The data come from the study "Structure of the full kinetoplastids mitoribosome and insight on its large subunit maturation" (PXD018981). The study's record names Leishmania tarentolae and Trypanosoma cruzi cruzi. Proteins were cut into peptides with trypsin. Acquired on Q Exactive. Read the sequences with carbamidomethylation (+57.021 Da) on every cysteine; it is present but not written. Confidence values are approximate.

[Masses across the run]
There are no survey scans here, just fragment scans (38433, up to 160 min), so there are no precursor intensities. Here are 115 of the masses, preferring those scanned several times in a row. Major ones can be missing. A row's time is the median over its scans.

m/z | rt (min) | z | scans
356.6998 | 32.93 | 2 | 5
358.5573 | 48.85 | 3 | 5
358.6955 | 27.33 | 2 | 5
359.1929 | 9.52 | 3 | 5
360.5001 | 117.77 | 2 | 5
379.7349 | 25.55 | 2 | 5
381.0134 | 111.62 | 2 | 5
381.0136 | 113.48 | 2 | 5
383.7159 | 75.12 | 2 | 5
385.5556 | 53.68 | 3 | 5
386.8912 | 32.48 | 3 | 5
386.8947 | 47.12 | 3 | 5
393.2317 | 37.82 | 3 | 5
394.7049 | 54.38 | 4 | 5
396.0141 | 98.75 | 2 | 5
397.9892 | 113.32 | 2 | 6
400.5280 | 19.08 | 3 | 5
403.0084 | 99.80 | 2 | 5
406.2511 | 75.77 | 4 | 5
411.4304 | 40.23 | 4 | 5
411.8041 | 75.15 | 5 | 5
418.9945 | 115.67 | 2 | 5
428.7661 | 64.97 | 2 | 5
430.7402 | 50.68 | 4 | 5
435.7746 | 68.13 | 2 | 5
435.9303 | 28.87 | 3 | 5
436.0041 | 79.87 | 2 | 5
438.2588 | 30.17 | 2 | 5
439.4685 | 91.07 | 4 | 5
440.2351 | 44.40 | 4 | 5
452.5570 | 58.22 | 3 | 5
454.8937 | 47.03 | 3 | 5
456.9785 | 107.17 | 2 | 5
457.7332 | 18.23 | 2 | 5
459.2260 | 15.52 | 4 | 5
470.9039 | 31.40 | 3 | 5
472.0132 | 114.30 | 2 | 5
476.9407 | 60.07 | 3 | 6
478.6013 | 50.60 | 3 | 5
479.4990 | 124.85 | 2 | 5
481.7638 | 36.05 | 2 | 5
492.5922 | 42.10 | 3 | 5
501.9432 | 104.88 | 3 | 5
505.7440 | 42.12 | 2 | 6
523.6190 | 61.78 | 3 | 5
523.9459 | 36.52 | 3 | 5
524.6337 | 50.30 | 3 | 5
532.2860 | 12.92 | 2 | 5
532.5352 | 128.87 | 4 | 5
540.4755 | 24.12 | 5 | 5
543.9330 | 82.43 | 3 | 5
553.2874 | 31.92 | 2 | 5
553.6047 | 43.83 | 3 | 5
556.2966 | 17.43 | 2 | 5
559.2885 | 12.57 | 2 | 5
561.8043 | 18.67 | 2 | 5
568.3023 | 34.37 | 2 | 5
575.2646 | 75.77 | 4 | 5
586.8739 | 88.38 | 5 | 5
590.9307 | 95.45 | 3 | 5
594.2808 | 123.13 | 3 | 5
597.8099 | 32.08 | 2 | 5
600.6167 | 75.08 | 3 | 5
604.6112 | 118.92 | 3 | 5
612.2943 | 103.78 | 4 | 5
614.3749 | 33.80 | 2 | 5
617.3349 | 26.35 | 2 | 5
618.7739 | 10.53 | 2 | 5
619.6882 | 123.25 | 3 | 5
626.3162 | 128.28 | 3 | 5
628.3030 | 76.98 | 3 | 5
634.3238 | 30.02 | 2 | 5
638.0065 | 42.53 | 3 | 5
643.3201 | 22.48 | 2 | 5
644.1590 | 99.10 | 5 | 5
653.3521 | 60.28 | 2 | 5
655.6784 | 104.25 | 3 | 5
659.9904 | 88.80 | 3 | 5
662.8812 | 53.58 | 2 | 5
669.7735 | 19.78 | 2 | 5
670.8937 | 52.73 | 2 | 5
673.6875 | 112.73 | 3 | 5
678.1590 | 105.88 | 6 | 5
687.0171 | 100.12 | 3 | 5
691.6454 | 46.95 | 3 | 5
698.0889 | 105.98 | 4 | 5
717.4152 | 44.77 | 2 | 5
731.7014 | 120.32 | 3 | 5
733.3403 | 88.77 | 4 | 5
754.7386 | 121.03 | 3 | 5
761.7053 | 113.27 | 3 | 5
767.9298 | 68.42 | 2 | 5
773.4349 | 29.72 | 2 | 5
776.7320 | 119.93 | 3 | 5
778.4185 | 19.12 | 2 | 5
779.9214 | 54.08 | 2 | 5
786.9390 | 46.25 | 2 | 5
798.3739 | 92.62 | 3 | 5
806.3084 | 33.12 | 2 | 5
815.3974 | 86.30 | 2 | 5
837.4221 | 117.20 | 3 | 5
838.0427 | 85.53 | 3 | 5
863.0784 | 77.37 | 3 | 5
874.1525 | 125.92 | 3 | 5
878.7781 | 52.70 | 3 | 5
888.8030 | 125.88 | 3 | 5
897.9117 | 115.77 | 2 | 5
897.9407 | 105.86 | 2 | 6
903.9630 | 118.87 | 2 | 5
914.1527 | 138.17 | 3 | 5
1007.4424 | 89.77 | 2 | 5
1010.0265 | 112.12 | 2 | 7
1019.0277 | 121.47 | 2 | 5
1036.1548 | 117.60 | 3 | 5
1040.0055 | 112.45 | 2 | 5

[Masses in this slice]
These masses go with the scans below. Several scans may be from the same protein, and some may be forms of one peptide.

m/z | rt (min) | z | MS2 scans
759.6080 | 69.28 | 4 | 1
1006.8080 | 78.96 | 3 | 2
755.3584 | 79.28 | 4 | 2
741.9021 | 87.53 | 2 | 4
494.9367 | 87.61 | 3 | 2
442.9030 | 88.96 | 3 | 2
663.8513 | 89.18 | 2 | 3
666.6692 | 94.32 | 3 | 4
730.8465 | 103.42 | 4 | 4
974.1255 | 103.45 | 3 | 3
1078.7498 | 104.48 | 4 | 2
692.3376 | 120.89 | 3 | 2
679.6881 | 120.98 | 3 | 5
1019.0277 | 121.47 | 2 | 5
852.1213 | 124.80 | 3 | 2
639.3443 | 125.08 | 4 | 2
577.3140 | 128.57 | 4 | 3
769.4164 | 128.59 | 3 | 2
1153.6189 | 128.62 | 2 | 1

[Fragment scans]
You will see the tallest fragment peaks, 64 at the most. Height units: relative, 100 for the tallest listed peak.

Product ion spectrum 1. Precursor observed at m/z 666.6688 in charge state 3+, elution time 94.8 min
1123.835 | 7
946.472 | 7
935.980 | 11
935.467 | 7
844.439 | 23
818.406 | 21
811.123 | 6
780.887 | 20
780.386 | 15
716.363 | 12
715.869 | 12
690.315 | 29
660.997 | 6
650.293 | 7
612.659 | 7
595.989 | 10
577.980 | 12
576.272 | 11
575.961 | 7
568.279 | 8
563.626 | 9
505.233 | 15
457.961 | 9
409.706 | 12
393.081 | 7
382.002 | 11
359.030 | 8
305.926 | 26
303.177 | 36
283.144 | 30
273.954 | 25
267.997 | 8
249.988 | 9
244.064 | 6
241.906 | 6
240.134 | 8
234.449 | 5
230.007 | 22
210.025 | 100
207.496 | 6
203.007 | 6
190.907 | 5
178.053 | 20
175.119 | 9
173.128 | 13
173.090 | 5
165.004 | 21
Possible peptides: {"YFKELEELQKNASN[+0.9840]GAR": 0.99}
Labelled peaks:
1123.835 | 7 "?"
946.472 | 7 "y9"
935.980 | 11 "?"
935.467 | 7 "?"
844.439 | 23 "y15(2+)"
818.406 | 21 "y8"
811.123 | 6 "?"
780.887 | 20 "y14(2+)+i"
780.386 | 15 "y14(2+)"
716.363 | 12 "?"
715.869 | 12 "y13(2+)"
690.315 | 29 "y7"
660.997 | 6 "p-NH3(3+)"
650.293 | 7 "?"
612.659 | 7 "?"
595.989 | 10 "?"
577.980 | 12 "?"
576.272 | 11 "y6"
575.961 | 7 "?"
568.279 | 8 "b4"
563.626 | 9 "?"
505.233 | 15 "y5"
457.961 | 9 "?"
409.706 | 12 "y8(2+)"
393.081 | 7 "?"
382.002 | 11 "?"
359.030 | 8 "?"
305.926 | 26 "?"
303.177 | 36 "y3"
283.144 | 30 "a2"
273.954 | 25 "?"
267.997 | 8 "?"
249.988 | 9 "?"
244.064 | 6 "?"
241.906 | 6 "?"
240.134 | 8 "?"
234.449 | 5 "?"
230.007 | 22 "?"
210.025 | 100 "?"
207.496 | 6 "?"
203.007 | 6 "?"
190.907 | 5 "?"
178.053 | 20 "?"
175.119 | 9 "y1"
173.128 | 13 "?"
173.090 | 5 "?"
165.004 | 21 "?"

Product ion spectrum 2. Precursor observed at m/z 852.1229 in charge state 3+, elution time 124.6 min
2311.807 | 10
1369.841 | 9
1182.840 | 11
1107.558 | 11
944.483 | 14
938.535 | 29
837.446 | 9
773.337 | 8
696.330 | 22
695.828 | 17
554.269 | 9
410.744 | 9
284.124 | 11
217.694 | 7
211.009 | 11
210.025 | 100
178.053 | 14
Possible peptides: {"FLTRTGHMYPADILPLNPEAVAK": 0.60}
Labelled peaks:
2311.807 | 10 "?"
1369.841 | 9 "?"
1182.840 | 11 "?"
1107.558 | 11 "b9"
944.483 | 14 "b8"
938.535 | 29 "y9"
837.446 | 9 "?"
773.337 | 8 "?"
696.330 | 22 "b12(2+)+i"
695.828 | 17 "b12(2+)"
554.269 | 9 "b9(2+)"
410.744 | 9 "?"
284.124 | 11 "int. PAD"
217.694 | 7 "?"
211.009 | 11 "?"
210.025 | 100 "?"
178.053 | 14 "?"

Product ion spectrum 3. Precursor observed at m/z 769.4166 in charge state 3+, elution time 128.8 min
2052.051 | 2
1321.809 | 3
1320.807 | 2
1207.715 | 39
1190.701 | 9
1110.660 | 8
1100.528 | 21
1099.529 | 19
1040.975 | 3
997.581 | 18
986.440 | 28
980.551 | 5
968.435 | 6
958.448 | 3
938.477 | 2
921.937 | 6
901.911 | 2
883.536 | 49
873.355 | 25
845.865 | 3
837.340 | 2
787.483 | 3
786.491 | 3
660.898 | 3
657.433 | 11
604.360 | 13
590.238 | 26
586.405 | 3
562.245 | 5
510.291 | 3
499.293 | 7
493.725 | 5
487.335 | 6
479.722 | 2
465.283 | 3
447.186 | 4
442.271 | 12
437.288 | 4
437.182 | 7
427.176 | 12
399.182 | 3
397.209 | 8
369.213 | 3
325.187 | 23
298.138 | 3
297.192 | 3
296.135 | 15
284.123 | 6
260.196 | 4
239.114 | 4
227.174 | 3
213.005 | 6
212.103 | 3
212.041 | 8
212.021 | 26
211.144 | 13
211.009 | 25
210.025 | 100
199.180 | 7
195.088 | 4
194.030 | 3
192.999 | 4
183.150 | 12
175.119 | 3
Possible peptides: {"TGHMYPADILPLNPEAVAKLR": 0.99}
Labelled peaks:
2052.051 | 2 "?"
1321.809 | 3 "y12+i"
1320.807 | 2 "y12"
1207.715 | 39 "y11"
1190.701 | 9 "y11-NH3"
1110.660 | 8 "y10"
1100.528 | 21 "b10+i"
1099.529 | 19 "b10"
1040.975 | 3 "?"
997.581 | 18 "y9"
986.440 | 28 "b9"
980.551 | 5 "y9-NH3"
968.435 | 6 "b9-H2O"
958.448 | 3 "a9"
938.477 | 2 "?"
921.937 | 6 "?"
901.911 | 2 "?"
883.536 | 49 "y8"
873.355 | 25 "b8"
845.865 | 3 "?"
837.340 | 2 "?"
787.483 | 3 "?"
786.491 | 3 "y7"
660.898 | 3 "y12(2+)"
657.433 | 11 "y6"
604.360 | 13 "y11(2+)"
590.238 | 26 "b5"
586.405 | 3 "y5"
562.245 | 5 "a5"
510.291 | 3 "int. PADIL"
499.293 | 7 "y9(2+)"
493.725 | 5 "b9(2+)"
487.335 | 6 "y4"
479.722 | 2 "?"
465.283 | 3 "?"
447.186 | 4 "int. YPAD"
442.271 | 12 "y8(2+)"
437.288 | 4 "?"
437.182 | 7 "b8(2+)"
427.176 | 12 "b4"
399.182 | 3 "a4"
397.209 | 8 "int. PADI"
369.213 | 3 "?"
325.187 | 23 "int. PLN"
298.138 | 3 "int. PEA"
297.192 | 3 "?"
296.135 | 15 "b3"
284.123 | 6 "int. PAD"
260.196 | 4 "?"
239.114 | 4 "?"
227.174 | 3 "int. IL"
213.005 | 6 "?"
212.103 | 3 "int. NP"
212.041 | 8 "?"
212.021 | 26 "?"
211.144 | 13 "int. LP"
211.009 | 25 "?"
210.025 | 100 "?"
199.180 | 7 "int. IL-CO"
195.088 | 4 "int. GH"
194.030 | 3 "?"
192.999 | 4 "?"
183.150 | 12 "int. LP-CO"
175.119 | 3 "y1"

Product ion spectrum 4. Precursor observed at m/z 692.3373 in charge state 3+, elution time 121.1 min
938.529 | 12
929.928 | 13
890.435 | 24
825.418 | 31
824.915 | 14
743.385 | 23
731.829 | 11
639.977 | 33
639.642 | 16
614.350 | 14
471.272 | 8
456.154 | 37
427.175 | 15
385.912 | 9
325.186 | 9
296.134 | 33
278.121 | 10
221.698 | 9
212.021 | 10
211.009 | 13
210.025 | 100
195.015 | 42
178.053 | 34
Possible peptides: {"TGHMYPADILPLNPEAVAK with a calcium ion in place of two protons (+37.947 Da); the site is not settled": 0.40}
Labelled peaks:
938.529 | 12 "y9"
929.928 | 13 "?"
890.435 | 24 "y16(2+)"
825.418 | 31 "?"
824.915 | 14 "y15(2+)"
743.385 | 23 "y14(2+)"
731.829 | 11 "?"
639.977 | 33 "y17(3+)+i"
639.642 | 16 "y17(3+)"
614.350 | 14 "y6"
471.272 | 8 "?"
456.154 | 37 "b8(2+)"
427.175 | 15 "b4"
385.912 | 9 "?"
325.186 | 9 "int. PLN"
296.134 | 33 "b3"
278.121 | 10 "b3-H2O"
221.698 | 9 "?"
212.021 | 10 "?"
211.009 | 13 "?"
210.025 | 100 "?"
195.015 | 42 "?"
178.053 | 34 "?"

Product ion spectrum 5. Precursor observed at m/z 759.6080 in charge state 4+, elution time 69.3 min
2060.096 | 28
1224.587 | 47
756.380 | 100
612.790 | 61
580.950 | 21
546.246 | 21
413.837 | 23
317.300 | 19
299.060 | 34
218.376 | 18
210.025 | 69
Possible peptides: {"GGSATTAEQKQQNQFYAPENQPISM[+15.9949]HR picked at isotope +1": 0.55}
Labelled peaks:
2060.096 | 28 "?"
1224.587 | 47 "y10"
756.380 | 100 "y6"
612.790 | 61 "y10(2+)"
580.950 | 21 "?"
546.246 | 21 "b7"
413.837 | 23 "?"
317.300 | 19 "?"
299.060 | 34 "?"
218.376 | 18 "?"
210.025 | 69 "?"

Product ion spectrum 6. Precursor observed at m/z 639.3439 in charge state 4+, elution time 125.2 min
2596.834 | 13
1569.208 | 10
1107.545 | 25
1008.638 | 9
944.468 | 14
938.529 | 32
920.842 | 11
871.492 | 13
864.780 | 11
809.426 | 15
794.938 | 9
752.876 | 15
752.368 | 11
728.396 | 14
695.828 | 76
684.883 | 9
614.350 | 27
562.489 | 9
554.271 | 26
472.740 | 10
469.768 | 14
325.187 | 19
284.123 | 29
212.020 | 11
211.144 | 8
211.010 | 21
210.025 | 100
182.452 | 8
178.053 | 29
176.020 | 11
Possible peptides: {"FLTRTGHMYPADILPLNPEAVAK": 0.90}
Labelled peaks:
2596.834 | 13 "?"
1569.208 | 10 "?"
1107.545 | 25 "b9"
1008.638 | 9 "?"
944.468 | 14 "b8"
938.529 | 32 "y9"
920.842 | 11 "?"
871.492 | 13 "?"
864.780 | 11 "?"
809.426 | 15 "?"
794.938 | 9 "?"
752.876 | 15 "b13(2+)+i"
752.368 | 11 "b13(2+)"
728.396 | 14 "y7"
695.828 | 76 "b12(2+)"
684.883 | 9 "?"
614.350 | 27 "y6"
562.489 | 9 "?"
554.271 | 26 "b9(2+)"
472.740 | 10 "b8(2+)"
469.768 | 14 "y9(2+)"
325.187 | 19 "int. PLN"
284.123 | 29 "int. PAD"
212.020 | 11 "?"
211.144 | 8 "int. LP"
211.010 | 21 "?"
210.025 | 100 "?"
182.452 | 8 "?"
178.053 | 29 "?"
176.020 | 11 "?"

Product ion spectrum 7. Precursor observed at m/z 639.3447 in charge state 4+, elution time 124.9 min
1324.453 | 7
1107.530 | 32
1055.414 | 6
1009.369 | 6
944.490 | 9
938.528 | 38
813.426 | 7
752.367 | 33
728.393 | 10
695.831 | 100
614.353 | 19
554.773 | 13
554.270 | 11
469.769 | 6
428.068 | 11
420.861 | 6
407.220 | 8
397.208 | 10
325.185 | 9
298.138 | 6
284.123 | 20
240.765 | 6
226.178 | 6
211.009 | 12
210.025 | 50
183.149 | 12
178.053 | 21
The same precursor as scan 6 and at about the same time. Shared peaks include scan 6's b9, b9(2+), b12(2+), b13(2+), y6, y7, y9 and y9(2+).
Possible peptides: {"FLTRTGHMYPADILPLNPEAVAK": 0.90}
Labelled peaks:
1324.453 | 7 "?"
1107.530 | 32 "b9"
1055.414 | 6 "?"
1009.369 | 6 "?"
944.490 | 9 "b8"
938.528 | 38 "y9"
813.426 | 7 "b7"
752.367 | 33 "b13(2+)"
728.393 | 10 "y7"
695.831 | 100 "b12(2+)"
614.353 | 19 "y6"
554.773 | 13 "b9(2+)+i"
554.270 | 11 "b9(2+)"
469.769 | 6 "y9(2+)"
428.068 | 11 "?"
420.861 | 6 "?"
407.220 | 8 "b7(2+)"
397.208 | 10 "int. PADI"
325.185 | 9 "int. PLN"
298.138 | 6 "int. PEA"
284.123 | 20 "int. PAD"
240.765 | 6 "?"
226.178 | 6 "?"
211.009 | 12 "?"
210.025 | 50 "?"
183.149 | 12 "?"
178.053 | 21 "?"

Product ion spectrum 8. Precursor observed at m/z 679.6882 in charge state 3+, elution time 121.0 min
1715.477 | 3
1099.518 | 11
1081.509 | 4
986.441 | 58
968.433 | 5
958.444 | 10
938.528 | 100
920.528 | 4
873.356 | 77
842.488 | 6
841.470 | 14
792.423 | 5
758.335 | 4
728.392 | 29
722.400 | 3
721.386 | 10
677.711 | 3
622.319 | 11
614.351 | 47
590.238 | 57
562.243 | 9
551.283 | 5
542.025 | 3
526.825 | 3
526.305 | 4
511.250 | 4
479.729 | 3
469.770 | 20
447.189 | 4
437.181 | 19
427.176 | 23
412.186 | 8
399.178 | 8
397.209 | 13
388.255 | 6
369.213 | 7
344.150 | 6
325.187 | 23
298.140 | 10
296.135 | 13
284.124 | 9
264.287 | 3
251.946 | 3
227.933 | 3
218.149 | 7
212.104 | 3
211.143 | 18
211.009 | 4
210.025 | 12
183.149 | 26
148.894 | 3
Relative to scan 3, this peptide measures about 269.19 Da lighter. The peaks in common include that scan's b3, b4, b5, b8, b8(2+), b9 and b10. Shifted by that mass: that scan's y4 to 218.149 (y2 here), y6 to 388.255 (y4 here), y8 to 614.351 (y6 here), y9 to 728.392 (y7 here), y10 to 841.470 (y8 here).
Possible peptides: {"TGHMYPADILPLNPEAVAK": 0.99}
Labelled peaks:
1715.477 | 3 "?"
1099.518 | 11 "b10"
1081.509 | 4 "b10-H2O"
986.441 | 58 "b9"
968.433 | 5 "b9-H2O"
958.444 | 10 "a9"
938.528 | 100 "y9"
920.528 | 4 "y9-H2O"
873.356 | 77 "b8"
842.488 | 6 "?"
841.470 | 14 "y8"
792.423 | 5 "?"
758.335 | 4 "b7"
728.392 | 29 "y7"
722.400 | 3 "?"
721.386 | 10 "?"
677.711 | 3 "?"
622.319 | 11 "int. PLNPEA"
614.351 | 47 "y6"
590.238 | 57 "b5"
562.243 | 9 "a5"
551.283 | 5 "int. PLNPE"
542.025 | 3 "?"
526.825 | 3 "?"
526.305 | 4 "y10(2+)"
511.250 | 4 "?"
479.729 | 3 "?"
469.770 | 20 "y9(2+)"
447.189 | 4 "int. YPAD"
437.181 | 19 "b8(2+)"
427.176 | 23 "b4"
412.186 | 8 "?"
399.178 | 8 "a4"
397.209 | 13 "int. PADI"
388.255 | 6 "y4"
369.213 | 7 "?"
344.150 | 6 "b6(2+)"
325.187 | 23 "int. PLN"
298.140 | 10 "int. PEA"
296.135 | 13 "b3"
284.124 | 9 "int. PAD"
264.287 | 3 "?"
251.946 | 3 "?"
227.933 | 3 "?"
218.149 | 7 "y2"
212.104 | 3 "int. NP"
211.143 | 18 "int. LP"
211.009 | 4 "?"
210.025 | 12 "?"
183.149 | 26 "int. LP-CO"
148.894 | 3 "?"

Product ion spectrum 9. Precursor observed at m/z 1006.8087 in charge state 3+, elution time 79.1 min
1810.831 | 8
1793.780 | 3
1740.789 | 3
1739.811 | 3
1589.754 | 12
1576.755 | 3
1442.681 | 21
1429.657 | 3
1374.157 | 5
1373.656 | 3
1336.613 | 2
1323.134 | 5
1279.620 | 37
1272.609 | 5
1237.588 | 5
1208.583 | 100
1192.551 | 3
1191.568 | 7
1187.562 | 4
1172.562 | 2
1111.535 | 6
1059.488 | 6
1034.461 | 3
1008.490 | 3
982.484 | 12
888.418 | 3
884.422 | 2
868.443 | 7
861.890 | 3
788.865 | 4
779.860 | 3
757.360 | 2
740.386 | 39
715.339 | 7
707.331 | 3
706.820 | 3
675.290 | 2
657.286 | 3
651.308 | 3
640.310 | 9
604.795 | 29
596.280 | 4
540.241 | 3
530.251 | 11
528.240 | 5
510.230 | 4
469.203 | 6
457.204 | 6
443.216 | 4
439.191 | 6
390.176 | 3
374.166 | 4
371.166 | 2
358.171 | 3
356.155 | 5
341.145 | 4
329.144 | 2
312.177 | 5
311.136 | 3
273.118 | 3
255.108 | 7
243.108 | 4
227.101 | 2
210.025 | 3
Possible peptides: {"GGSATTAEQKQQNQFYAPENQPISMHR": 0.99}
Labelled peaks:
1810.831 | 8 "b17"
1793.780 | 3 "b17-NH3"
1740.789 | 3 "?"
1739.811 | 3 "b16"
1589.754 | 12 "y13"
1576.755 | 3 "b15"
1442.681 | 21 "y12"
1429.657 | 3 "b14"
1374.157 | 5 "y23(2+)+i"
1373.656 | 3 "y23(2+)"
1336.613 | 2 "?"
1323.134 | 5 "y22(2+)"
1279.620 | 37 "y11"
1272.609 | 5 "y21(2+)"
1237.588 | 5 "?"
1208.583 | 100 "y10"
1192.551 | 3 "?"
1191.568 | 7 "y10-NH3"
1187.562 | 4 "b12"
1172.562 | 2 "y19(2+)"
1111.535 | 6 "y9"
1059.488 | 6 "b11"
1034.461 | 3 "?"
1008.490 | 3 "?"
982.484 | 12 "y8"
888.418 | 3 "?"
884.422 | 2 "?"
868.443 | 7 "y7"
861.890 | 3 "b16-NH3(2+)"
788.865 | 4 "b15(2+)"
779.860 | 3 "b15-H2O(2+)"
757.360 | 2 "?"
740.386 | 39 "y6"
715.339 | 7 "b14(2+)"
707.331 | 3 "?"
706.820 | 3 "b14-NH3(2+)"
675.290 | 2 "b8"
657.286 | 3 "b8-H2O"
651.308 | 3 "b13(2+)"
640.310 | 9 "y11(2+)"
604.795 | 29 "y10(2+)"
596.280 | 4 "y10-NH3(2+)"
540.241 | 3 "?"
530.251 | 11 "y4"
528.240 | 5 "b7-H2O"
510.230 | 4 "int. QFYA"
469.203 | 6 "int. PENQ"
457.204 | 6 "b6-H2O"
443.216 | 4 "y3"
439.191 | 6 "?"
390.176 | 3 "int. NQF"
374.166 | 4 "b5"
371.166 | 2 "int. QQN"
358.171 | 3 "?"
356.155 | 5 "b5-H2O"
341.145 | 4 "int. PEN"
329.144 | 2 "int. AEQ"
312.177 | 5 "y2"
311.136 | 3 "int. FY"
273.118 | 3 "b4"
255.108 | 7 "b4-H2O"
243.108 | 4 "int. QN"
227.101 | 2 "int. PE"
210.025 | 3 "?"

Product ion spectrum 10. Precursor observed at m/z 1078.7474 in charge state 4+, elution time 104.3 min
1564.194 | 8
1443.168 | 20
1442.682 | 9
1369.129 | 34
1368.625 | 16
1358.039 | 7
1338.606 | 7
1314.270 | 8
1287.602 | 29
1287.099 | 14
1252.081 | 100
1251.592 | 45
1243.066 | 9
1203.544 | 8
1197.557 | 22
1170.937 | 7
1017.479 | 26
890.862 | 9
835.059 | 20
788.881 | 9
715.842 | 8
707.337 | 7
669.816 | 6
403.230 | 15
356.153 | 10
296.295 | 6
Possible peptides: {"GGSATTAEQKQQNQFYAPENQPISMHRN[+0.9840]NISYMADVER": 0.40, "GGSATTAEQKQQNQFYAPENQPISMHRNN[+0.9840]ISYMADVER": 0.15}
The site of the modification is ambiguous.
Labelled peaks for the leading candidate:
1564.194 | 8 "?"
1443.168 | 20 "?"
1442.682 | 9 "?"
1369.129 | 34 "y23(2+)+i"
1368.625 | 16 "y23(2+)"
1358.039 | 7 "?"
1338.606 | 7 "?"
1314.270 | 8 "?"
1287.602 | 29 "y22(2+)+i"
1287.099 | 14 "y22(2+)"
1252.081 | 100 "?"
1251.592 | 45 "y21(2+)"
1243.066 | 9 "y21-NH3(2+)"
1203.544 | 8 "?"
1197.557 | 22 "y10"
1170.937 | 7 "?"
1017.479 | 26 "y17(2+)"
890.862 | 9 "?"
835.059 | 20 "?"
788.881 | 9 "?"
715.842 | 8 "?"
707.337 | 7 "?"
669.816 | 6 "?"
403.230 | 15 "y3"
356.153 | 10 "b5-H2O"
296.295 | 6 "?"

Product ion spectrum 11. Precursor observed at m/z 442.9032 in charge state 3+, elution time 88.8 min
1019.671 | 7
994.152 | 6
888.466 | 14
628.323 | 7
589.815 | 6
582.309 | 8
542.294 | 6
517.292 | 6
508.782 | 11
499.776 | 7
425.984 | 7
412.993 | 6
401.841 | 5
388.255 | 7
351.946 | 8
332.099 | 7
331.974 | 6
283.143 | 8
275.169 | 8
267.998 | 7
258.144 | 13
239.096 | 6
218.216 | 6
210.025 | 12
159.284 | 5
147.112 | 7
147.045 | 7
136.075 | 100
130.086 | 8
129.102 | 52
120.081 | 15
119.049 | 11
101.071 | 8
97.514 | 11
Relative to scan 1, this peptide measures about 671.30 Da lighter. Shifted by that mass, divided by the ion's charge: that scan's y8 to 147.112 (y1 here), y9 to 275.169 (y2 here), y15(2+) to 508.782 (y8(2+) here).
Possible peptides: {"YFKELEELQK": 0.99}
Labelled peaks:
1019.671 | 7 "?"
994.152 | 6 "?"
888.466 | 14 "y7"
628.323 | 7 "y5-H2O"
589.815 | 6 "?"
582.309 | 8 "y9(2+)"
542.294 | 6 "?"
517.292 | 6 "y4"
508.782 | 11 "y8(2+)"
499.776 | 7 "y8-H2O(2+)"
425.984 | 7 "?"
412.993 | 6 "?"
401.841 | 5 "?"
388.255 | 7 "y3"
351.946 | 8 "?"
332.099 | 7 "?"
331.974 | 6 "?"
283.143 | 8 "a2"
275.169 | 8 "y2"
267.998 | 7 "?"
258.144 | 13 "y2-NH3"
239.096 | 6 "?"
218.216 | 6 "?"
210.025 | 12 "?"
159.284 | 5 "?"
147.112 | 7 "y1"
147.045 | 7 "?"
136.075 | 100 "imm(Y)"
130.086 | 8 "y1-NH3"
129.102 | 52 "y1-H2O"
120.081 | 15 "imm(F)"
119.049 | 11 "?"
101.071 | 8 "imm(Q)"
97.514 | 11 "?"

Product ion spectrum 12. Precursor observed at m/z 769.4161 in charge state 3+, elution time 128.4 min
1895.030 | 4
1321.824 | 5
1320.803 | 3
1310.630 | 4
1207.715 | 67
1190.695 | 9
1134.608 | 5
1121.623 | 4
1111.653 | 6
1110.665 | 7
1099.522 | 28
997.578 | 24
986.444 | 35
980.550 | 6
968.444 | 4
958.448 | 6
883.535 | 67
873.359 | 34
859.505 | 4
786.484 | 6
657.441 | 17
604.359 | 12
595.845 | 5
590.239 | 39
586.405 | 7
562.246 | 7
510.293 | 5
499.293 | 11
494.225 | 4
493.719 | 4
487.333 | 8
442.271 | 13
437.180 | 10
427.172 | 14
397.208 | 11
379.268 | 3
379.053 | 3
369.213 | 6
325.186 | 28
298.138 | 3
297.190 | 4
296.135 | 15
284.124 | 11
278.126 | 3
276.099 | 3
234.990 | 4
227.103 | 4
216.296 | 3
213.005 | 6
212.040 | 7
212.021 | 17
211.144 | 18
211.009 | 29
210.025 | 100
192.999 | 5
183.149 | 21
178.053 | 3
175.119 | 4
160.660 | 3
Same precursor as scan 3 and at about the same time. The peaks in common include scan 3's y8, y8(2+), y9, y9(2+), y10, y11, y11(2+) and y12.
Possible peptides: {"TGHMYPADILPLNPEAVAKLR": 0.99}
Labelled peaks:
1895.030 | 4 "?"
1321.824 | 5 "?"
1320.803 | 3 "y12"
1310.630 | 4 "?"
1207.715 | 67 "y11"
1190.695 | 9 "y11-NH3"
1134.608 | 5 "?"
1121.623 | 4 "?"
1111.653 | 6 "?"
1110.665 | 7 "y10"
1099.522 | 28 "b10"
997.578 | 24 "y9"
986.444 | 35 "b9"
980.550 | 6 "y9-NH3"
968.444 | 4 "?"
958.448 | 6 "a9"
883.535 | 67 "y8"
873.359 | 34 "b8"
859.505 | 4 "?"
786.484 | 6 "y7"
657.441 | 17 "y6"
604.359 | 12 "y11(2+)"
595.845 | 5 "y11-NH3(2+)"
590.239 | 39 "b5"
586.405 | 7 "y5"
562.246 | 7 "a5"
510.293 | 5 "int. PADIL"
499.293 | 11 "y9(2+)"
494.225 | 4 "b9(2+)+i"
493.719 | 4 "b9(2+)"
487.333 | 8 "y4"
442.271 | 13 "y8(2+)"
437.180 | 10 "b8(2+)"
427.172 | 14 "b4"
397.208 | 11 "int. PADI"
379.268 | 3 "?"
379.053 | 3 "?"
369.213 | 6 "?"
325.186 | 28 "int. PLN"
298.138 | 3 "int. PEA"
297.190 | 4 "?"
296.135 | 15 "b3"
284.124 | 11 "int. PAD"
278.126 | 3 "b3-H2O"
276.099 | 3 "?"
234.990 | 4 "?"
227.103 | 4 "int. PE"
216.296 | 3 "?"
213.005 | 6 "?"
212.040 | 7 "?"
212.021 | 17 "?"
211.144 | 18 "int. LP"
211.009 | 29 "?"
210.025 | 100 "?"
192.999 | 5 "?"
183.149 | 21 "int. LP-CO"
178.053 | 3 "?"
175.119 | 4 "y1"
160.660 | 3 "?"

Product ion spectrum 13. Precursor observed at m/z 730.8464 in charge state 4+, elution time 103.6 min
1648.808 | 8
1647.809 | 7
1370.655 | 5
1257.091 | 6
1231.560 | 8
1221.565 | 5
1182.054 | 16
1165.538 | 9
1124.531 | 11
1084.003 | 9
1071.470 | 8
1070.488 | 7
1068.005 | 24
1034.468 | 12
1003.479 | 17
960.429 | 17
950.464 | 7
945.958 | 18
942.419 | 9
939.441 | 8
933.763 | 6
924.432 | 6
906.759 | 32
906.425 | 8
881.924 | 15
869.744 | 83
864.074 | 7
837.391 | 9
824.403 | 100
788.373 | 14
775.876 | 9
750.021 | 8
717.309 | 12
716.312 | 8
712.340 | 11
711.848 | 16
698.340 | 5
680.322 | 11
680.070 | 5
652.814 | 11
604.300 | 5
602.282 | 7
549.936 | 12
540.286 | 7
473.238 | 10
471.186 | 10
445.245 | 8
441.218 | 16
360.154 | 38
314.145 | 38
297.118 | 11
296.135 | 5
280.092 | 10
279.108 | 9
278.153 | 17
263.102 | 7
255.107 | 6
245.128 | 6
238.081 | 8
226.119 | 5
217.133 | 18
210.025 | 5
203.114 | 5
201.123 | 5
Possible peptides: {"NAQPFDIEDKDPQGMQRPSPEVYMK": 0.99}
Labelled peaks:
1648.808 | 8 "y14+i"
1647.809 | 7 "y14"
1370.655 | 5 "?"
1257.091 | 6 "?"
1231.560 | 8 "b22-H2O(2+)"
1221.565 | 5 "?"
1182.054 | 16 "y20(2+)"
1165.538 | 9 "?"
1124.531 | 11 "y19(2+)"
1084.003 | 9 "?"
1071.470 | 8 "?"
1070.488 | 7 "?"
1068.005 | 24 "y18(2+)"
1034.468 | 12 "b18(2+)"
1003.479 | 17 "y17(2+)"
960.429 | 17 "?"
950.464 | 7 "y8"
945.958 | 18 "y16(2+)"
942.419 | 9 "?"
939.441 | 8 "?"
933.763 | 6 "?"
924.432 | 6 "?"
906.759 | 32 "?"
906.425 | 8 "?"
881.924 | 15 "y15(2+)"
869.744 | 83 "y22(3+)"
864.074 | 7 "?"
837.391 | 9 "y21(3+)"
824.403 | 100 "y14(2+)"
788.373 | 14 "y20(3+)"
775.876 | 9 "y13(2+)"
750.021 | 8 "y19(3+)"
717.309 | 12 "int. PFDIED"
716.312 | 8 "?"
712.340 | 11 "y18(3+)"
711.848 | 16 "y12(2+)"
698.340 | 5 "int. PQGMQR"
680.322 | 11 "?"
680.070 | 5 "?"
652.814 | 11 "?"
604.300 | 5 "?"
602.282 | 7 "int. PFDIE"
549.936 | 12 "y14(3+)"
540.286 | 7 "y4"
473.238 | 10 "int. PFDI"
471.186 | 10 "?"
445.245 | 8 "?"
441.218 | 16 "y3"
360.154 | 38 "int. PFD"
314.145 | 38 "b3"
297.118 | 11 "b3-NH3"
296.135 | 5 "b3-H2O"
280.092 | 10 "?"
279.108 | 9 "?"
278.153 | 17 "y2"
263.102 | 7 "int. FD"
255.107 | 6 "?"
245.128 | 6 "int. PF"
238.081 | 8 "?"
226.119 | 5 "int. QP"
217.133 | 18 "int. PF-CO"
210.025 | 5 "?"
203.114 | 5 "?"
201.123 | 5 "?"

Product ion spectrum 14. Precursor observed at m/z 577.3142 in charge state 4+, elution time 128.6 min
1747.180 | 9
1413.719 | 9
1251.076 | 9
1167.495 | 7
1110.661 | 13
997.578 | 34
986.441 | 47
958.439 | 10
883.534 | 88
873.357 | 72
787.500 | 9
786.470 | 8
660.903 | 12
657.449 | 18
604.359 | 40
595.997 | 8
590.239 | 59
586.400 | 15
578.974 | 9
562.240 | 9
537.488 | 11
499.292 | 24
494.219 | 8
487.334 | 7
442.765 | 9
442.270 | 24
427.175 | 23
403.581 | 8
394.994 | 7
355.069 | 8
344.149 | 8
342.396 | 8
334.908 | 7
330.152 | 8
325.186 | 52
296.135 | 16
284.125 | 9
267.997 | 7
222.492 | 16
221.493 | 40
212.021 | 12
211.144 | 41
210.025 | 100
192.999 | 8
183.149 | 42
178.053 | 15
Same neutral mass as scan 3, at another charge and at about the same time. Shared peaks include scan 3's y5, y8, y8(2+), y9, y9(2+), y10, y11(2+) and y12(2+).
Possible peptides: {"TGHMYPADILPLNPEAVAKLR": 0.99}
Labelled peaks:
1747.180 | 9 "?"
1413.719 | 9 "?"
1251.076 | 9 "?"
1167.495 | 7 "?"
1110.661 | 13 "y10"
997.578 | 34 "y9"
986.441 | 47 "b9"
958.439 | 10 "a9"
883.534 | 88 "y8"
873.357 | 72 "b8"
787.500 | 9 "?"
786.470 | 8 "?"
660.903 | 12 "y12(2+)"
657.449 | 18 "?"
604.359 | 40 "y11(2+)"
595.997 | 8 "?"
590.239 | 59 "b5"
586.400 | 15 "y5"
578.974 | 9 "?"
562.240 | 9 "a5"
537.488 | 11 "?"
499.292 | 24 "y9(2+)"
494.219 | 8 "?"
487.334 | 7 "y4"
442.765 | 9 "?"
442.270 | 24 "y8(2+)"
427.175 | 23 "b4"
403.581 | 8 "?"
394.994 | 7 "?"
355.069 | 8 "?"
344.149 | 8 "b6(2+)"
342.396 | 8 "?"
334.908 | 7 "?"
330.152 | 8 "?"
325.186 | 52 "int. PLN"
296.135 | 16 "b3"
284.125 | 9 "int. PAD"
267.997 | 7 "?"
222.492 | 16 "?"
221.493 | 40 "?"
212.021 | 12 "?"
211.144 | 41 "int. LP"
210.025 | 100 "?"
192.999 | 8 "?"
183.149 | 42 "int. LP-CO"
178.053 | 15 "?"

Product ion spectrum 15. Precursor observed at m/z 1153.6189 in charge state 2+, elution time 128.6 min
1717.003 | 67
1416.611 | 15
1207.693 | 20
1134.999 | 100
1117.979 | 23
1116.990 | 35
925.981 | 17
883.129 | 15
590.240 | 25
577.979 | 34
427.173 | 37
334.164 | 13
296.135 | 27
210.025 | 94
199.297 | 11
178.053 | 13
Same neutral mass as scan 12, in a different charge state and at about the same time. The peaks in common include that scan's b3, b4, b5 and y11.
Possible peptides: {"TGHMYPADILPLNPEAVAKLR": 0.60}
Labelled peaks:
1717.003 | 67 "y16"
1416.611 | 15 "?"
1207.693 | 20 "y11"
1134.999 | 100 "?"
1117.979 | 23 "?"
1116.990 | 35 "?"
925.981 | 17 "?"
883.129 | 15 "?"
590.240 | 25 "b5"
577.979 | 34 "?"
427.173 | 37 "b4"
334.164 | 13 "?"
296.135 | 27 "b3"
210.025 | 94 "?"
199.297 | 11 "?"
178.053 | 13 "?"

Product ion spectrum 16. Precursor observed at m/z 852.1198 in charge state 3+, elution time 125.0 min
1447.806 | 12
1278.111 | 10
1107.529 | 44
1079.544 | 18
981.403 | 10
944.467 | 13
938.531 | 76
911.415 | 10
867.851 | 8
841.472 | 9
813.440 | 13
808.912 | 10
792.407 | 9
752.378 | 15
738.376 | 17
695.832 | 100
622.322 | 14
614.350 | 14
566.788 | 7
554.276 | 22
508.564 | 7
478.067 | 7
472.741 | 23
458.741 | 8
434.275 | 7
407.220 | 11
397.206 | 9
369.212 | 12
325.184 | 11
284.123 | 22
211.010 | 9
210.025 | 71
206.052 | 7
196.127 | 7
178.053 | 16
Same neutral mass as scan 6, in a different charge state and at about the same time. The peaks in common include that scan's b8, b8(2+), b9, b9(2+), b12(2+), b13(2+), y6 and y9.
Possible peptides: {"FLTRTGHMYPADILPLNPEAVAK": 0.90}
Labelled peaks:
1447.806 | 12 "y14"
1278.111 | 10 "?"
1107.529 | 44 "b9"
1079.544 | 18 "a9"
981.403 | 10 "?"
944.467 | 13 "b8"
938.531 | 76 "y9"
911.415 | 10 "?"
867.851 | 8 "?"
841.472 | 9 "y8"
813.440 | 13 "b7"
808.912 | 10 "b14(2+)"
792.407 | 9 "?"
752.378 | 15 "b13(2+)"
738.376 | 17 "?"
695.832 | 100 "b12(2+)"
622.322 | 14 "int. PLNPEA"
614.350 | 14 "y6"
566.788 | 7 "?"
554.276 | 22 "b9(2+)"
508.564 | 7 "?"
478.067 | 7 "?"
472.741 | 23 "b8(2+)"
458.741 | 8 "?"
434.275 | 7 "?"
407.220 | 11 "b7(2+)"
397.206 | 9 "int. PADI"
369.212 | 12 "?"
325.184 | 11 "int. PLN"
284.123 | 22 "int. PAD"
211.010 | 9 "?"
210.025 | 71 "?"
206.052 | 7 "?"
196.127 | 7 "?"
178.053 | 16 "?"

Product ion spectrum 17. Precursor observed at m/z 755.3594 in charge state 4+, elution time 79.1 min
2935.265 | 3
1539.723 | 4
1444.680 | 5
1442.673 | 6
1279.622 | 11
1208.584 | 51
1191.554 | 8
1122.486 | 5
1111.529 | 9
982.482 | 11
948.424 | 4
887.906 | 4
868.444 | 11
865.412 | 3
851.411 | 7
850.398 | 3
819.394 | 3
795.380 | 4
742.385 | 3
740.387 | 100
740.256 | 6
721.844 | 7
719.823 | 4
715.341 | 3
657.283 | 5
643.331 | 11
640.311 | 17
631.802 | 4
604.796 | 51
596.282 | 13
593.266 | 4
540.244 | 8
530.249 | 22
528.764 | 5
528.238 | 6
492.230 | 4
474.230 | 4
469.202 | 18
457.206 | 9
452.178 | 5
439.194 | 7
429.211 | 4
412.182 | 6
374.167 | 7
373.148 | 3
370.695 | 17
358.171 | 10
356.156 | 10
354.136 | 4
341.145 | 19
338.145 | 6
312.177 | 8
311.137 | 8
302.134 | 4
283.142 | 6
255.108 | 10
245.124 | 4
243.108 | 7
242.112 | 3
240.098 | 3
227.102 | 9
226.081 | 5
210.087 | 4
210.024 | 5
The same neutral mass as scan 9, at another charge and at about the same time. The peaks in common include that scan's y7, y8, y9, y10, y10(2+), y11, y11(2+) and y12.
Possible peptides: {"GGSATTAEQKQQNQFYAPENQPISMHR": 0.90}
Labelled peaks:
2935.265 | 3 "?"
1539.723 | 4 "?"
1444.680 | 5 "?"
1442.673 | 6 "y12"
1279.622 | 11 "y11"
1208.584 | 51 "y10"
1191.554 | 8 "y10-NH3"
1122.486 | 5 "?"
1111.529 | 9 "y9"
982.482 | 11 "y8"
948.424 | 4 "?"
887.906 | 4 "?"
868.444 | 11 "y7"
865.412 | 3 "?"
851.411 | 7 "y7-NH3"
850.398 | 3 "y14-H2O(2+)"
819.394 | 3 "?"
795.380 | 4 "y13(2+)"
742.385 | 3 "?"
740.387 | 100 "y6"
740.256 | 6 "?"
721.844 | 7 "y12(2+)"
719.823 | 4 "?"
715.341 | 3 "b14(2+)"
657.283 | 5 "b8-H2O"
643.331 | 11 "y5"
640.311 | 17 "y11(2+)"
631.802 | 4 "y11-NH3(2+)"
604.796 | 51 "y10(2+)"
596.282 | 13 "y10-NH3(2+)"
593.266 | 4 "?"
540.244 | 8 "?"
530.249 | 22 "y4"
528.764 | 5 "?"
528.238 | 6 "b7-H2O"
492.230 | 4 "?"
474.230 | 4 "?"
469.202 | 18 "int. PENQ"
457.206 | 9 "b6-H2O"
452.178 | 5 "?"
439.194 | 7 "int. QFY"
429.211 | 4 "?"
412.182 | 6 "int. APEN"
374.167 | 7 "b5"
373.148 | 3 "?"
370.695 | 17 "y6(2+)"
358.171 | 10 "?"
356.156 | 10 "b5-H2O"
354.136 | 4 "?"
341.145 | 19 "int. PEN"
338.145 | 6 "?"
312.177 | 8 "y2"
311.137 | 8 "int. FY"
302.134 | 4 "int. TAE"
283.142 | 6 "int. FY-CO"
255.108 | 10 "b4-H2O"
245.124 | 4 "?"
243.108 | 7 "int. QN"
242.112 | 3 "?"
240.098 | 3 "?"
227.102 | 9 "int. PE"
226.081 | 5 "?"
210.087 | 4 "?"
210.024 | 5 "?"

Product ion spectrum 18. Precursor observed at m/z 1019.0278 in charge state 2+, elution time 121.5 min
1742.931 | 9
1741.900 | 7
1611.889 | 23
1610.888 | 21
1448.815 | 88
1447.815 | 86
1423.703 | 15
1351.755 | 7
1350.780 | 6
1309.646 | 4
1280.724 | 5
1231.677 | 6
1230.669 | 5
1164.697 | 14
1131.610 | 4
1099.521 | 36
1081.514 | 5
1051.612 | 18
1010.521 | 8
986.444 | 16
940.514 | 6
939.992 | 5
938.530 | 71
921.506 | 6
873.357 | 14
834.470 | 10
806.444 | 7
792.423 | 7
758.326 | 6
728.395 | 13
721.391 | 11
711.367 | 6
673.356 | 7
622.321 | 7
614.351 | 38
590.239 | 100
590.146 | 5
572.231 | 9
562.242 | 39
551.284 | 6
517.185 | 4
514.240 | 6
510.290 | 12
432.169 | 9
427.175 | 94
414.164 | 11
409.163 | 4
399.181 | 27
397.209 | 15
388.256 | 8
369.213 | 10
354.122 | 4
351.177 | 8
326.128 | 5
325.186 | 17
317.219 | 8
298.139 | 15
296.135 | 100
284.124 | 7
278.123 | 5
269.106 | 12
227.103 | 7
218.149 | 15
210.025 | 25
The same neutral mass as scan 8, in a different charge state and at about the same time. Recurring here: that scan's b8, b9, b10, y2, y4, y6, y7 and y9.
Possible peptides: {"TGHMYPADILPLNPEAVAK": 0.99}
Labelled peaks:
1742.931 | 9 "?"
1741.900 | 7 "y16"
1611.889 | 23 "y15+i"
1610.888 | 21 "y15"
1448.815 | 88 "y14+i"
1447.815 | 86 "y14"
1423.703 | 15 "b13"
1351.755 | 7 "?"
1350.780 | 6 "?"
1309.646 | 4 "b12"
1280.724 | 5 "?"
1231.677 | 6 "?"
1230.669 | 5 "?"
1164.697 | 14 "y11"
1131.610 | 4 "?"
1099.521 | 36 "b10"
1081.514 | 5 "b10-H2O"
1051.612 | 18 "y10"
1010.521 | 8 "p-NH3(2+)"
986.444 | 16 "b9"
940.514 | 6 "?"
939.992 | 5 "y17(2+)"
938.530 | 71 "y9"
921.506 | 6 "y9-NH3"
873.357 | 14 "b8"
834.470 | 10 "?"
806.444 | 7 "?"
792.423 | 7 "?"
758.326 | 6 "b7"
728.395 | 13 "y7"
721.391 | 11 "?"
711.367 | 6 "y7-NH3"
673.356 | 7 "?"
622.321 | 7 "int. PLNPEA"
614.351 | 38 "y6"
590.239 | 100 "b5"
590.146 | 5 "?"
572.231 | 9 "b5-H2O"
562.242 | 39 "a5"
551.284 | 6 "int. PLNPE"
517.185 | 4 "?"
514.240 | 6 "?"
510.290 | 12 "int. PADIL"
432.169 | 9 "int. HMY"
427.175 | 94 "b4"
414.164 | 11 "?"
409.163 | 4 "b4-H2O"
399.181 | 27 "a4"
397.209 | 15 "int. PADI"
388.256 | 8 "y4"
369.213 | 10 "?"
354.122 | 4 "?"
351.177 | 8 "?"
326.128 | 5 "int. GHM"
325.186 | 17 "int. PLN"
317.219 | 8 "y3"
298.139 | 15 "int. PEA"
296.135 | 100 "b3"
284.124 | 7 "int. PAD"
278.123 | 5 "b3-H2O"
269.106 | 12 "int. HM"
227.103 | 7 "int. PE"
218.149 | 15 "y2"
210.025 | 25 "?"

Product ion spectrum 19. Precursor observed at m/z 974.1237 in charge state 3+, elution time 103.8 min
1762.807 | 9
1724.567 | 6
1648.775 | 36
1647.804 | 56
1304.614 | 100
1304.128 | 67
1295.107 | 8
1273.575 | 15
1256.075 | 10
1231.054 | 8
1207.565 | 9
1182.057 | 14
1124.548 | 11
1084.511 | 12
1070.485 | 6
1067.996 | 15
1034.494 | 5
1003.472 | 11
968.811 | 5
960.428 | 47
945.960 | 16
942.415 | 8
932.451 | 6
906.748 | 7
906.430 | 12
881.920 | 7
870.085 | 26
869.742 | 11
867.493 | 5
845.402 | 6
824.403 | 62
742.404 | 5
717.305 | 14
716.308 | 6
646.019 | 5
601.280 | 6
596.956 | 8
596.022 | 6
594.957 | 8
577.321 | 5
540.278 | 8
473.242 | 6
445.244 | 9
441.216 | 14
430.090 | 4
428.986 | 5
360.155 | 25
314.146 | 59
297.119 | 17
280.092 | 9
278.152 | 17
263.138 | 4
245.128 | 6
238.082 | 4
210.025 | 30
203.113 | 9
The same neutral mass as scan 13, at another charge and at about the same time. Recurring here: scan 13's y14(2+), y15(2+), y16(2+), y17(2+), y18(2+), y19(2+), y20(2+) and y22(3+).
Possible peptides: {"NAQPFDIEDKDPQGMQRPSPEVYMK": 0.99}
Labelled peaks:
1762.807 | 9 "y15"
1724.567 | 6 "?"
1648.775 | 36 "?"
1647.804 | 56 "y14"
1304.614 | 100 "?"
1304.128 | 67 "y22(2+)"
1295.107 | 8 "y22-H2O(2+)"
1273.575 | 15 "b11"
1256.075 | 10 "?"
1231.054 | 8 "?"
1207.565 | 9 "?"
1182.057 | 14 "y20(2+)"
1124.548 | 11 "y19(2+)"
1084.511 | 12 "?"
1070.485 | 6 "?"
1067.996 | 15 "y18(2+)"
1034.494 | 5 "b18(2+)"
1003.472 | 11 "y17(2+)"
968.811 | 5 "?"
960.428 | 47 "?"
945.960 | 16 "y16(2+)"
942.415 | 8 "?"
932.451 | 6 "y8-H2O"
906.748 | 7 "?"
906.430 | 12 "?"
881.920 | 7 "y15(2+)"
870.085 | 26 "?"
869.742 | 11 "y22(3+)"
867.493 | 5 "?"
845.402 | 6 "?"
824.403 | 62 "y14(2+)"
742.404 | 5 "?"
717.305 | 14 "int. PFDIED"
716.308 | 6 "?"
646.019 | 5 "?"
601.280 | 6 "?"
596.956 | 8 "?"
596.022 | 6 "?"
594.957 | 8 "?"
577.321 | 5 "?"
540.278 | 8 "y4"
473.242 | 6 "int. PFDI"
445.244 | 9 "?"
441.216 | 14 "y3"
430.090 | 4 "?"
428.986 | 5 "?"
360.155 | 25 "int. PFD"
314.146 | 59 "b3"
297.119 | 17 "b3-NH3"
280.092 | 9 "?"
278.152 | 17 "y2"
263.138 | 4 "int. VY"
245.128 | 6 "int. PF"
238.082 | 4 "?"
210.025 | 30 "?"
203.113 | 9 "?"

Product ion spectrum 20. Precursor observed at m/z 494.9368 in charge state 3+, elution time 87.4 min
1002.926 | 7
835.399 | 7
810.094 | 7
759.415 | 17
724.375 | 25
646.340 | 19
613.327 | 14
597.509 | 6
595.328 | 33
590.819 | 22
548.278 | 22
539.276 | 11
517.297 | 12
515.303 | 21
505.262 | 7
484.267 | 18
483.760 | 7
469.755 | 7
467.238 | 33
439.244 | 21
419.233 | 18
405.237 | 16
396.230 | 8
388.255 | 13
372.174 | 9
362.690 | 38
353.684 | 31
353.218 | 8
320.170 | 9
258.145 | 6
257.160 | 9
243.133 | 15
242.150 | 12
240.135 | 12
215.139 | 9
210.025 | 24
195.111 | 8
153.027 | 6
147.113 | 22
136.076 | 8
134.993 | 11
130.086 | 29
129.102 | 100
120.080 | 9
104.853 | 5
Relative to scan 11, the neutral mass is about 156.10 Da heavier. Recurring here: scan 11's y1, y3 and y4.
Possible peptides: {"RYFKELEELQK": 0.99}
Labelled peaks:
1002.926 | 7 "?"
835.399 | 7 "?"
810.094 | 7 "?"
759.415 | 17 "y6"
724.375 | 25 "b5"
646.340 | 19 "y5"
613.327 | 14 "?"
597.509 | 6 "?"
595.328 | 33 "b4"
590.819 | 22 "?"
548.278 | 22 "b8(2+)"
539.276 | 11 "b8-H2O(2+)"
517.297 | 12 "y4"
515.303 | 21 "?"
505.262 | 7 "?"
484.267 | 18 "?"
483.760 | 7 "b7(2+)"
469.755 | 7 "?"
467.238 | 33 "b3"
439.244 | 21 "a3"
419.233 | 18 "b6(2+)"
405.237 | 16 "?"
396.230 | 8 "?"
388.255 | 13 "y3"
372.174 | 9 "int. ELE"
362.690 | 38 "b5(2+)"
353.684 | 31 "b5-H2O(2+)"
353.218 | 8 "?"
320.170 | 9 "b2"
258.145 | 6 "y2-NH3"
257.160 | 9 "y2-H2O"
243.133 | 15 "int. EL"
242.150 | 12 "int. LQ"
240.135 | 12 "?"
215.139 | 9 "int. EL-CO"
210.025 | 24 "?"
195.111 | 8 "?"
153.027 | 6 "?"
147.113 | 22 "y1"
136.076 | 8 "imm(Y)"
134.993 | 11 "?"
130.086 | 29 "y1-NH3"
129.102 | 100 "y1-H2O"
120.080 | 9 "imm(F)"
104.853 | 5 "?"

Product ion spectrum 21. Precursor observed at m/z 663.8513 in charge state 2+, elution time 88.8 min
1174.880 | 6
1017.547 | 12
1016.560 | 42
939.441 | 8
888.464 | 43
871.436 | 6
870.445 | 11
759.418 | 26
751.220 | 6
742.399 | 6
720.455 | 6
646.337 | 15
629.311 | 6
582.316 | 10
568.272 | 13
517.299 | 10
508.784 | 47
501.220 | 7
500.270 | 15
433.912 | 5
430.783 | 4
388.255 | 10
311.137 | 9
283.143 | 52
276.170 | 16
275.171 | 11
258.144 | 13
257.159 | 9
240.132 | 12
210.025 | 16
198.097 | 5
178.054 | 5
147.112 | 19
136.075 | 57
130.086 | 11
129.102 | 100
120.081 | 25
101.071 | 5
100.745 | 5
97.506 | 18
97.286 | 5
The same neutral mass as scan 11, at another charge and at about the same time. Shared peaks include scan 11's y1, y2, y3, y4, y7, y8(2+) and y9(2+).
Possible peptides: {"YFKELEELQK": 0.99}
Labelled peaks:
1174.880 | 6 "?"
1017.547 | 12 "?"
1016.560 | 42 "y8"
939.441 | 8 "b7"
888.464 | 43 "y7"
871.436 | 6 "y7-NH3"
870.445 | 11 "y7-H2O"
759.418 | 26 "y6"
751.220 | 6 "?"
742.399 | 6 "y6-NH3"
720.455 | 6 "?"
646.337 | 15 "y5"
629.311 | 6 "y5-NH3"
582.316 | 10 "y9(2+)"
568.272 | 13 "b4"
517.299 | 10 "y4"
508.784 | 47 "y8(2+)"
501.220 | 7 "int. ELEE"
500.270 | 15 "y4-NH3"
433.912 | 5 "?"
430.783 | 4 "?"
388.255 | 10 "y3"
311.137 | 9 "b2"
283.143 | 52 "a2"
276.170 | 16 "int. FK"
275.171 | 11 "y2"
258.144 | 13 "y2-NH3"
257.159 | 9 "y2-H2O"
240.132 | 12 "?"
210.025 | 16 "?"
198.097 | 5 "?"
178.054 | 5 "?"
147.112 | 19 "y1"
136.075 | 57 "imm(Y)"
130.086 | 11 "y1-NH3"
129.102 | 100 "y1-H2O"
120.081 | 25 "imm(F)"
101.071 | 5 "imm(Q)"
100.745 | 5 "?"
97.506 | 18 "?"
97.286 | 5 "?"

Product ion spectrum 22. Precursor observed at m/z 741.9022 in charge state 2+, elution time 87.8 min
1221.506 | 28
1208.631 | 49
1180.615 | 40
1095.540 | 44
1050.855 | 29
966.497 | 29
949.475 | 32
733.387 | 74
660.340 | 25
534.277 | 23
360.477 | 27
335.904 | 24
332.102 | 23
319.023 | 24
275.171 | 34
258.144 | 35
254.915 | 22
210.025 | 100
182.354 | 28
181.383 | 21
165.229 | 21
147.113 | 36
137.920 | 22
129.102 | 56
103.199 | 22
Compared with scan 21, the neutral mass is about 156.10 Da heavier. Recurring here: scan 21's y1 and y2. Shifted by that mass: scan 21's b7 to 1095.540 (b8 here).
Possible peptides: {"RYFKELEELQK": 0.90}
Labelled peaks:
1221.506 | 28 "?"
1208.631 | 49 "b9"
1180.615 | 40 "?"
1095.540 | 44 "b8"
1050.855 | 29 "?"
966.497 | 29 "b7"
949.475 | 32 "b7-NH3"
733.387 | 74 "p-NH3(2+)"
660.340 | 25 "b10-NH3(2+)"
534.277 | 23 "?"
360.477 | 27 "?"
335.904 | 24 "?"
332.102 | 23 "?"
319.023 | 24 "?"
275.171 | 34 "y2"
258.144 | 35 "y2-NH3"
254.915 | 22 "?"
210.025 | 100 "?"
182.354 | 28 "?"
181.383 | 21 "?"
165.229 | 21 "?"
147.113 | 36 "y1"
137.920 | 22 "?"
129.102 | 56 "y1-H2O"
103.199 | 22 "?"

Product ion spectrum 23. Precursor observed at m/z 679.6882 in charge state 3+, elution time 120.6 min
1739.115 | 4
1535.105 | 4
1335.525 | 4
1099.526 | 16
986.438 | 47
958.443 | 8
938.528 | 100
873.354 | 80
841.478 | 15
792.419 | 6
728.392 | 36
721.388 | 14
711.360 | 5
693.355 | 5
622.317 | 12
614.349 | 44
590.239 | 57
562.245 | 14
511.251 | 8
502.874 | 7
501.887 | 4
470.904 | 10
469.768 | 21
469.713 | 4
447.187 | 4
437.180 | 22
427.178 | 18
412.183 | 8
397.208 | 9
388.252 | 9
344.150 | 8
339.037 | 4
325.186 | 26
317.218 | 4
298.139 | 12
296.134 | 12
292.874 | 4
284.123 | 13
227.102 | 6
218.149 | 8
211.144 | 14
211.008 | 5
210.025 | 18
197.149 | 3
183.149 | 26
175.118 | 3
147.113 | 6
Same precursor as scan 8 and at about the same time. The peaks in common include scan 8's b10, y2, y4, y6, y7, y8, y9 and y9(2+).
Possible peptides: {"TGHMYPADILPLNPEAVAK": 0.99}
Labelled peaks:
1739.115 | 4 "?"
1535.105 | 4 "?"
1335.525 | 4 "?"
1099.526 | 16 "b10"
986.438 | 47 "b9"
958.443 | 8 "a9"
938.528 | 100 "y9"
873.354 | 80 "b8"
841.478 | 15 "y8"
792.419 | 6 "?"
728.392 | 36 "y7"
721.388 | 14 "?"
711.360 | 5 "y7-NH3"
693.355 | 5 "?"
622.317 | 12 "int. PLNPEA"
614.349 | 44 "y6"
590.239 | 57 "b5"
562.245 | 14 "a5"
511.251 | 8 "?"
502.874 | 7 "?"
501.887 | 4 "?"
470.904 | 10 "?"
469.768 | 21 "y9(2+)"
469.713 | 4 "?"
447.187 | 4 "int. YPAD"
437.180 | 22 "b8(2+)"
427.178 | 18 "b4"
412.183 | 8 "int. NPEA"
397.208 | 9 "int. PADI"
388.252 | 9 "y4"
344.150 | 8 "b6(2+)"
339.037 | 4 "?"
325.186 | 26 "int. PLN"
317.218 | 4 "y3"
298.139 | 12 "int. PEA"
296.134 | 12 "b3"
292.874 | 4 "?"
284.123 | 13 "int. PAD"
227.102 | 6 "int. PE"
218.149 | 8 "y2"
211.144 | 14 "int. LP"
211.008 | 5 "?"
210.025 | 18 "?"
197.149 | 3 "?"
183.149 | 26 "int. LP-CO"
175.118 | 3 "?"
147.113 | 6 "y1"

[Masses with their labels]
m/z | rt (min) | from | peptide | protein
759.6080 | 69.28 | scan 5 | GGSATTAEQKQQNQFYAPENQPISM[+15.9949]HR picked at isotope +1 (uncertain) | Putative Mitochondrial ribosomal protein S18 (A0A2V2WV26), if the peptide is right
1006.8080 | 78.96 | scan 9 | GGSATTAEQKQQNQFYAPENQPISMHR | Putative Mitochondrial ribosomal protein S18 (A0A2V2WV26)
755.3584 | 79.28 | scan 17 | GGSATTAEQKQQNQFYAPENQPISMHR | Putative Mitochondrial ribosomal protein S18 (A0A2V2WV26)
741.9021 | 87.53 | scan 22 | RYFKELEELQK | Putative Mitochondrial ribosomal protein S18 (A0A2V2WV26)
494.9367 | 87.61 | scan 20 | RYFKELEELQK | Putative Mitochondrial ribosomal protein S18 (A0A2V2WV26)
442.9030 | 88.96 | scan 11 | YFKELEELQK | Putative Mitochondrial ribosomal protein S18 (A0A2V2WV26)
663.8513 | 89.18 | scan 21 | YFKELEELQK | Putative Mitochondrial ribosomal protein S18 (A0A2V2WV26)
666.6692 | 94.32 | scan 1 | YFKELEELQKNASN[+0.9840]GAR | Putative Mitochondrial ribosomal protein S18 (A0A2V2WV26)
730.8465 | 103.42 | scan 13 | NAQPFDIEDKDPQGMQRPSPEVYMK | Putative Mitochondrial ribosomal protein S18 (A0A2V2WV26)
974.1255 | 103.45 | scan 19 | NAQPFDIEDKDPQGMQRPSPEVYMK | Putative Mitochondrial ribosomal protein S18 (A0A2V2WV26)
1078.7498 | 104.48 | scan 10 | GGSATTAEQKQQNQFYAPENQPISMHRN[+0.9840]NISYMADVER (only a guess) | Putative Mitochondrial ribosomal protein S18 (A0A2V2WV26), if the peptide is right
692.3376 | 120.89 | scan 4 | TGHMYPADILPLNPEAVAK and a calcium ion in place of two protons (+37.947 Da), position not fixed by the fragments (only a guess) | Putative Mitochondrial ribosomal protein S18 (A0A2V2WV26), if the peptide is right
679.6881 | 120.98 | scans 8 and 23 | TGHMYPADILPLNPEAVAK | Putative Mitochondrial ribosomal protein S18 (A0A2V2WV26)
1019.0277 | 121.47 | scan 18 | TGHMYPADILPLNPEAVAK | Putative Mitochondrial ribosomal protein S18 (A0A2V2WV26)
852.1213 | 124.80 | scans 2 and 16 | FLTRTGHMYPADILPLNPEAVAK | Putative Mitochondrial ribosomal protein S18 (A0A2V2WV26)
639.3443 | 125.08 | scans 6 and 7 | FLTRTGHMYPADILPLNPEAVAK | Putative Mitochondrial ribosomal protein S18 (A0A2V2WV26)
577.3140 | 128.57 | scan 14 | TGHMYPADILPLNPEAVAKLR | Putative Mitochondrial ribosomal protein S18 (A0A2V2WV26)
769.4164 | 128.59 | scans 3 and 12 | TGHMYPADILPLNPEAVAKLR | Putative Mitochondrial ribosomal protein S18 (A0A2V2WV26)
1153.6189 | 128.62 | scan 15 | TGHMYPADILPLNPEAVAKLR (uncertain) | Putative Mitochondrial ribosomal protein S18 (A0A2V2WV26), if the peptide is right

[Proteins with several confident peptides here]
- Scans 1, 3, 6, 7, 8, 9, 11, 12, 13, 14, 16, 17, 18, 19, 20, 21, 22 and 23: 8 peptides of Putative Mitochondrial ribosomal protein S18 (C3747_57g66, A0A2V2WV26, Trypanosoma cruzi). These scans cover residues 99-123, 135-159 and 220-264 of its 319 residues. Scans 2, 4, 5, 10 and 15 may belong here too.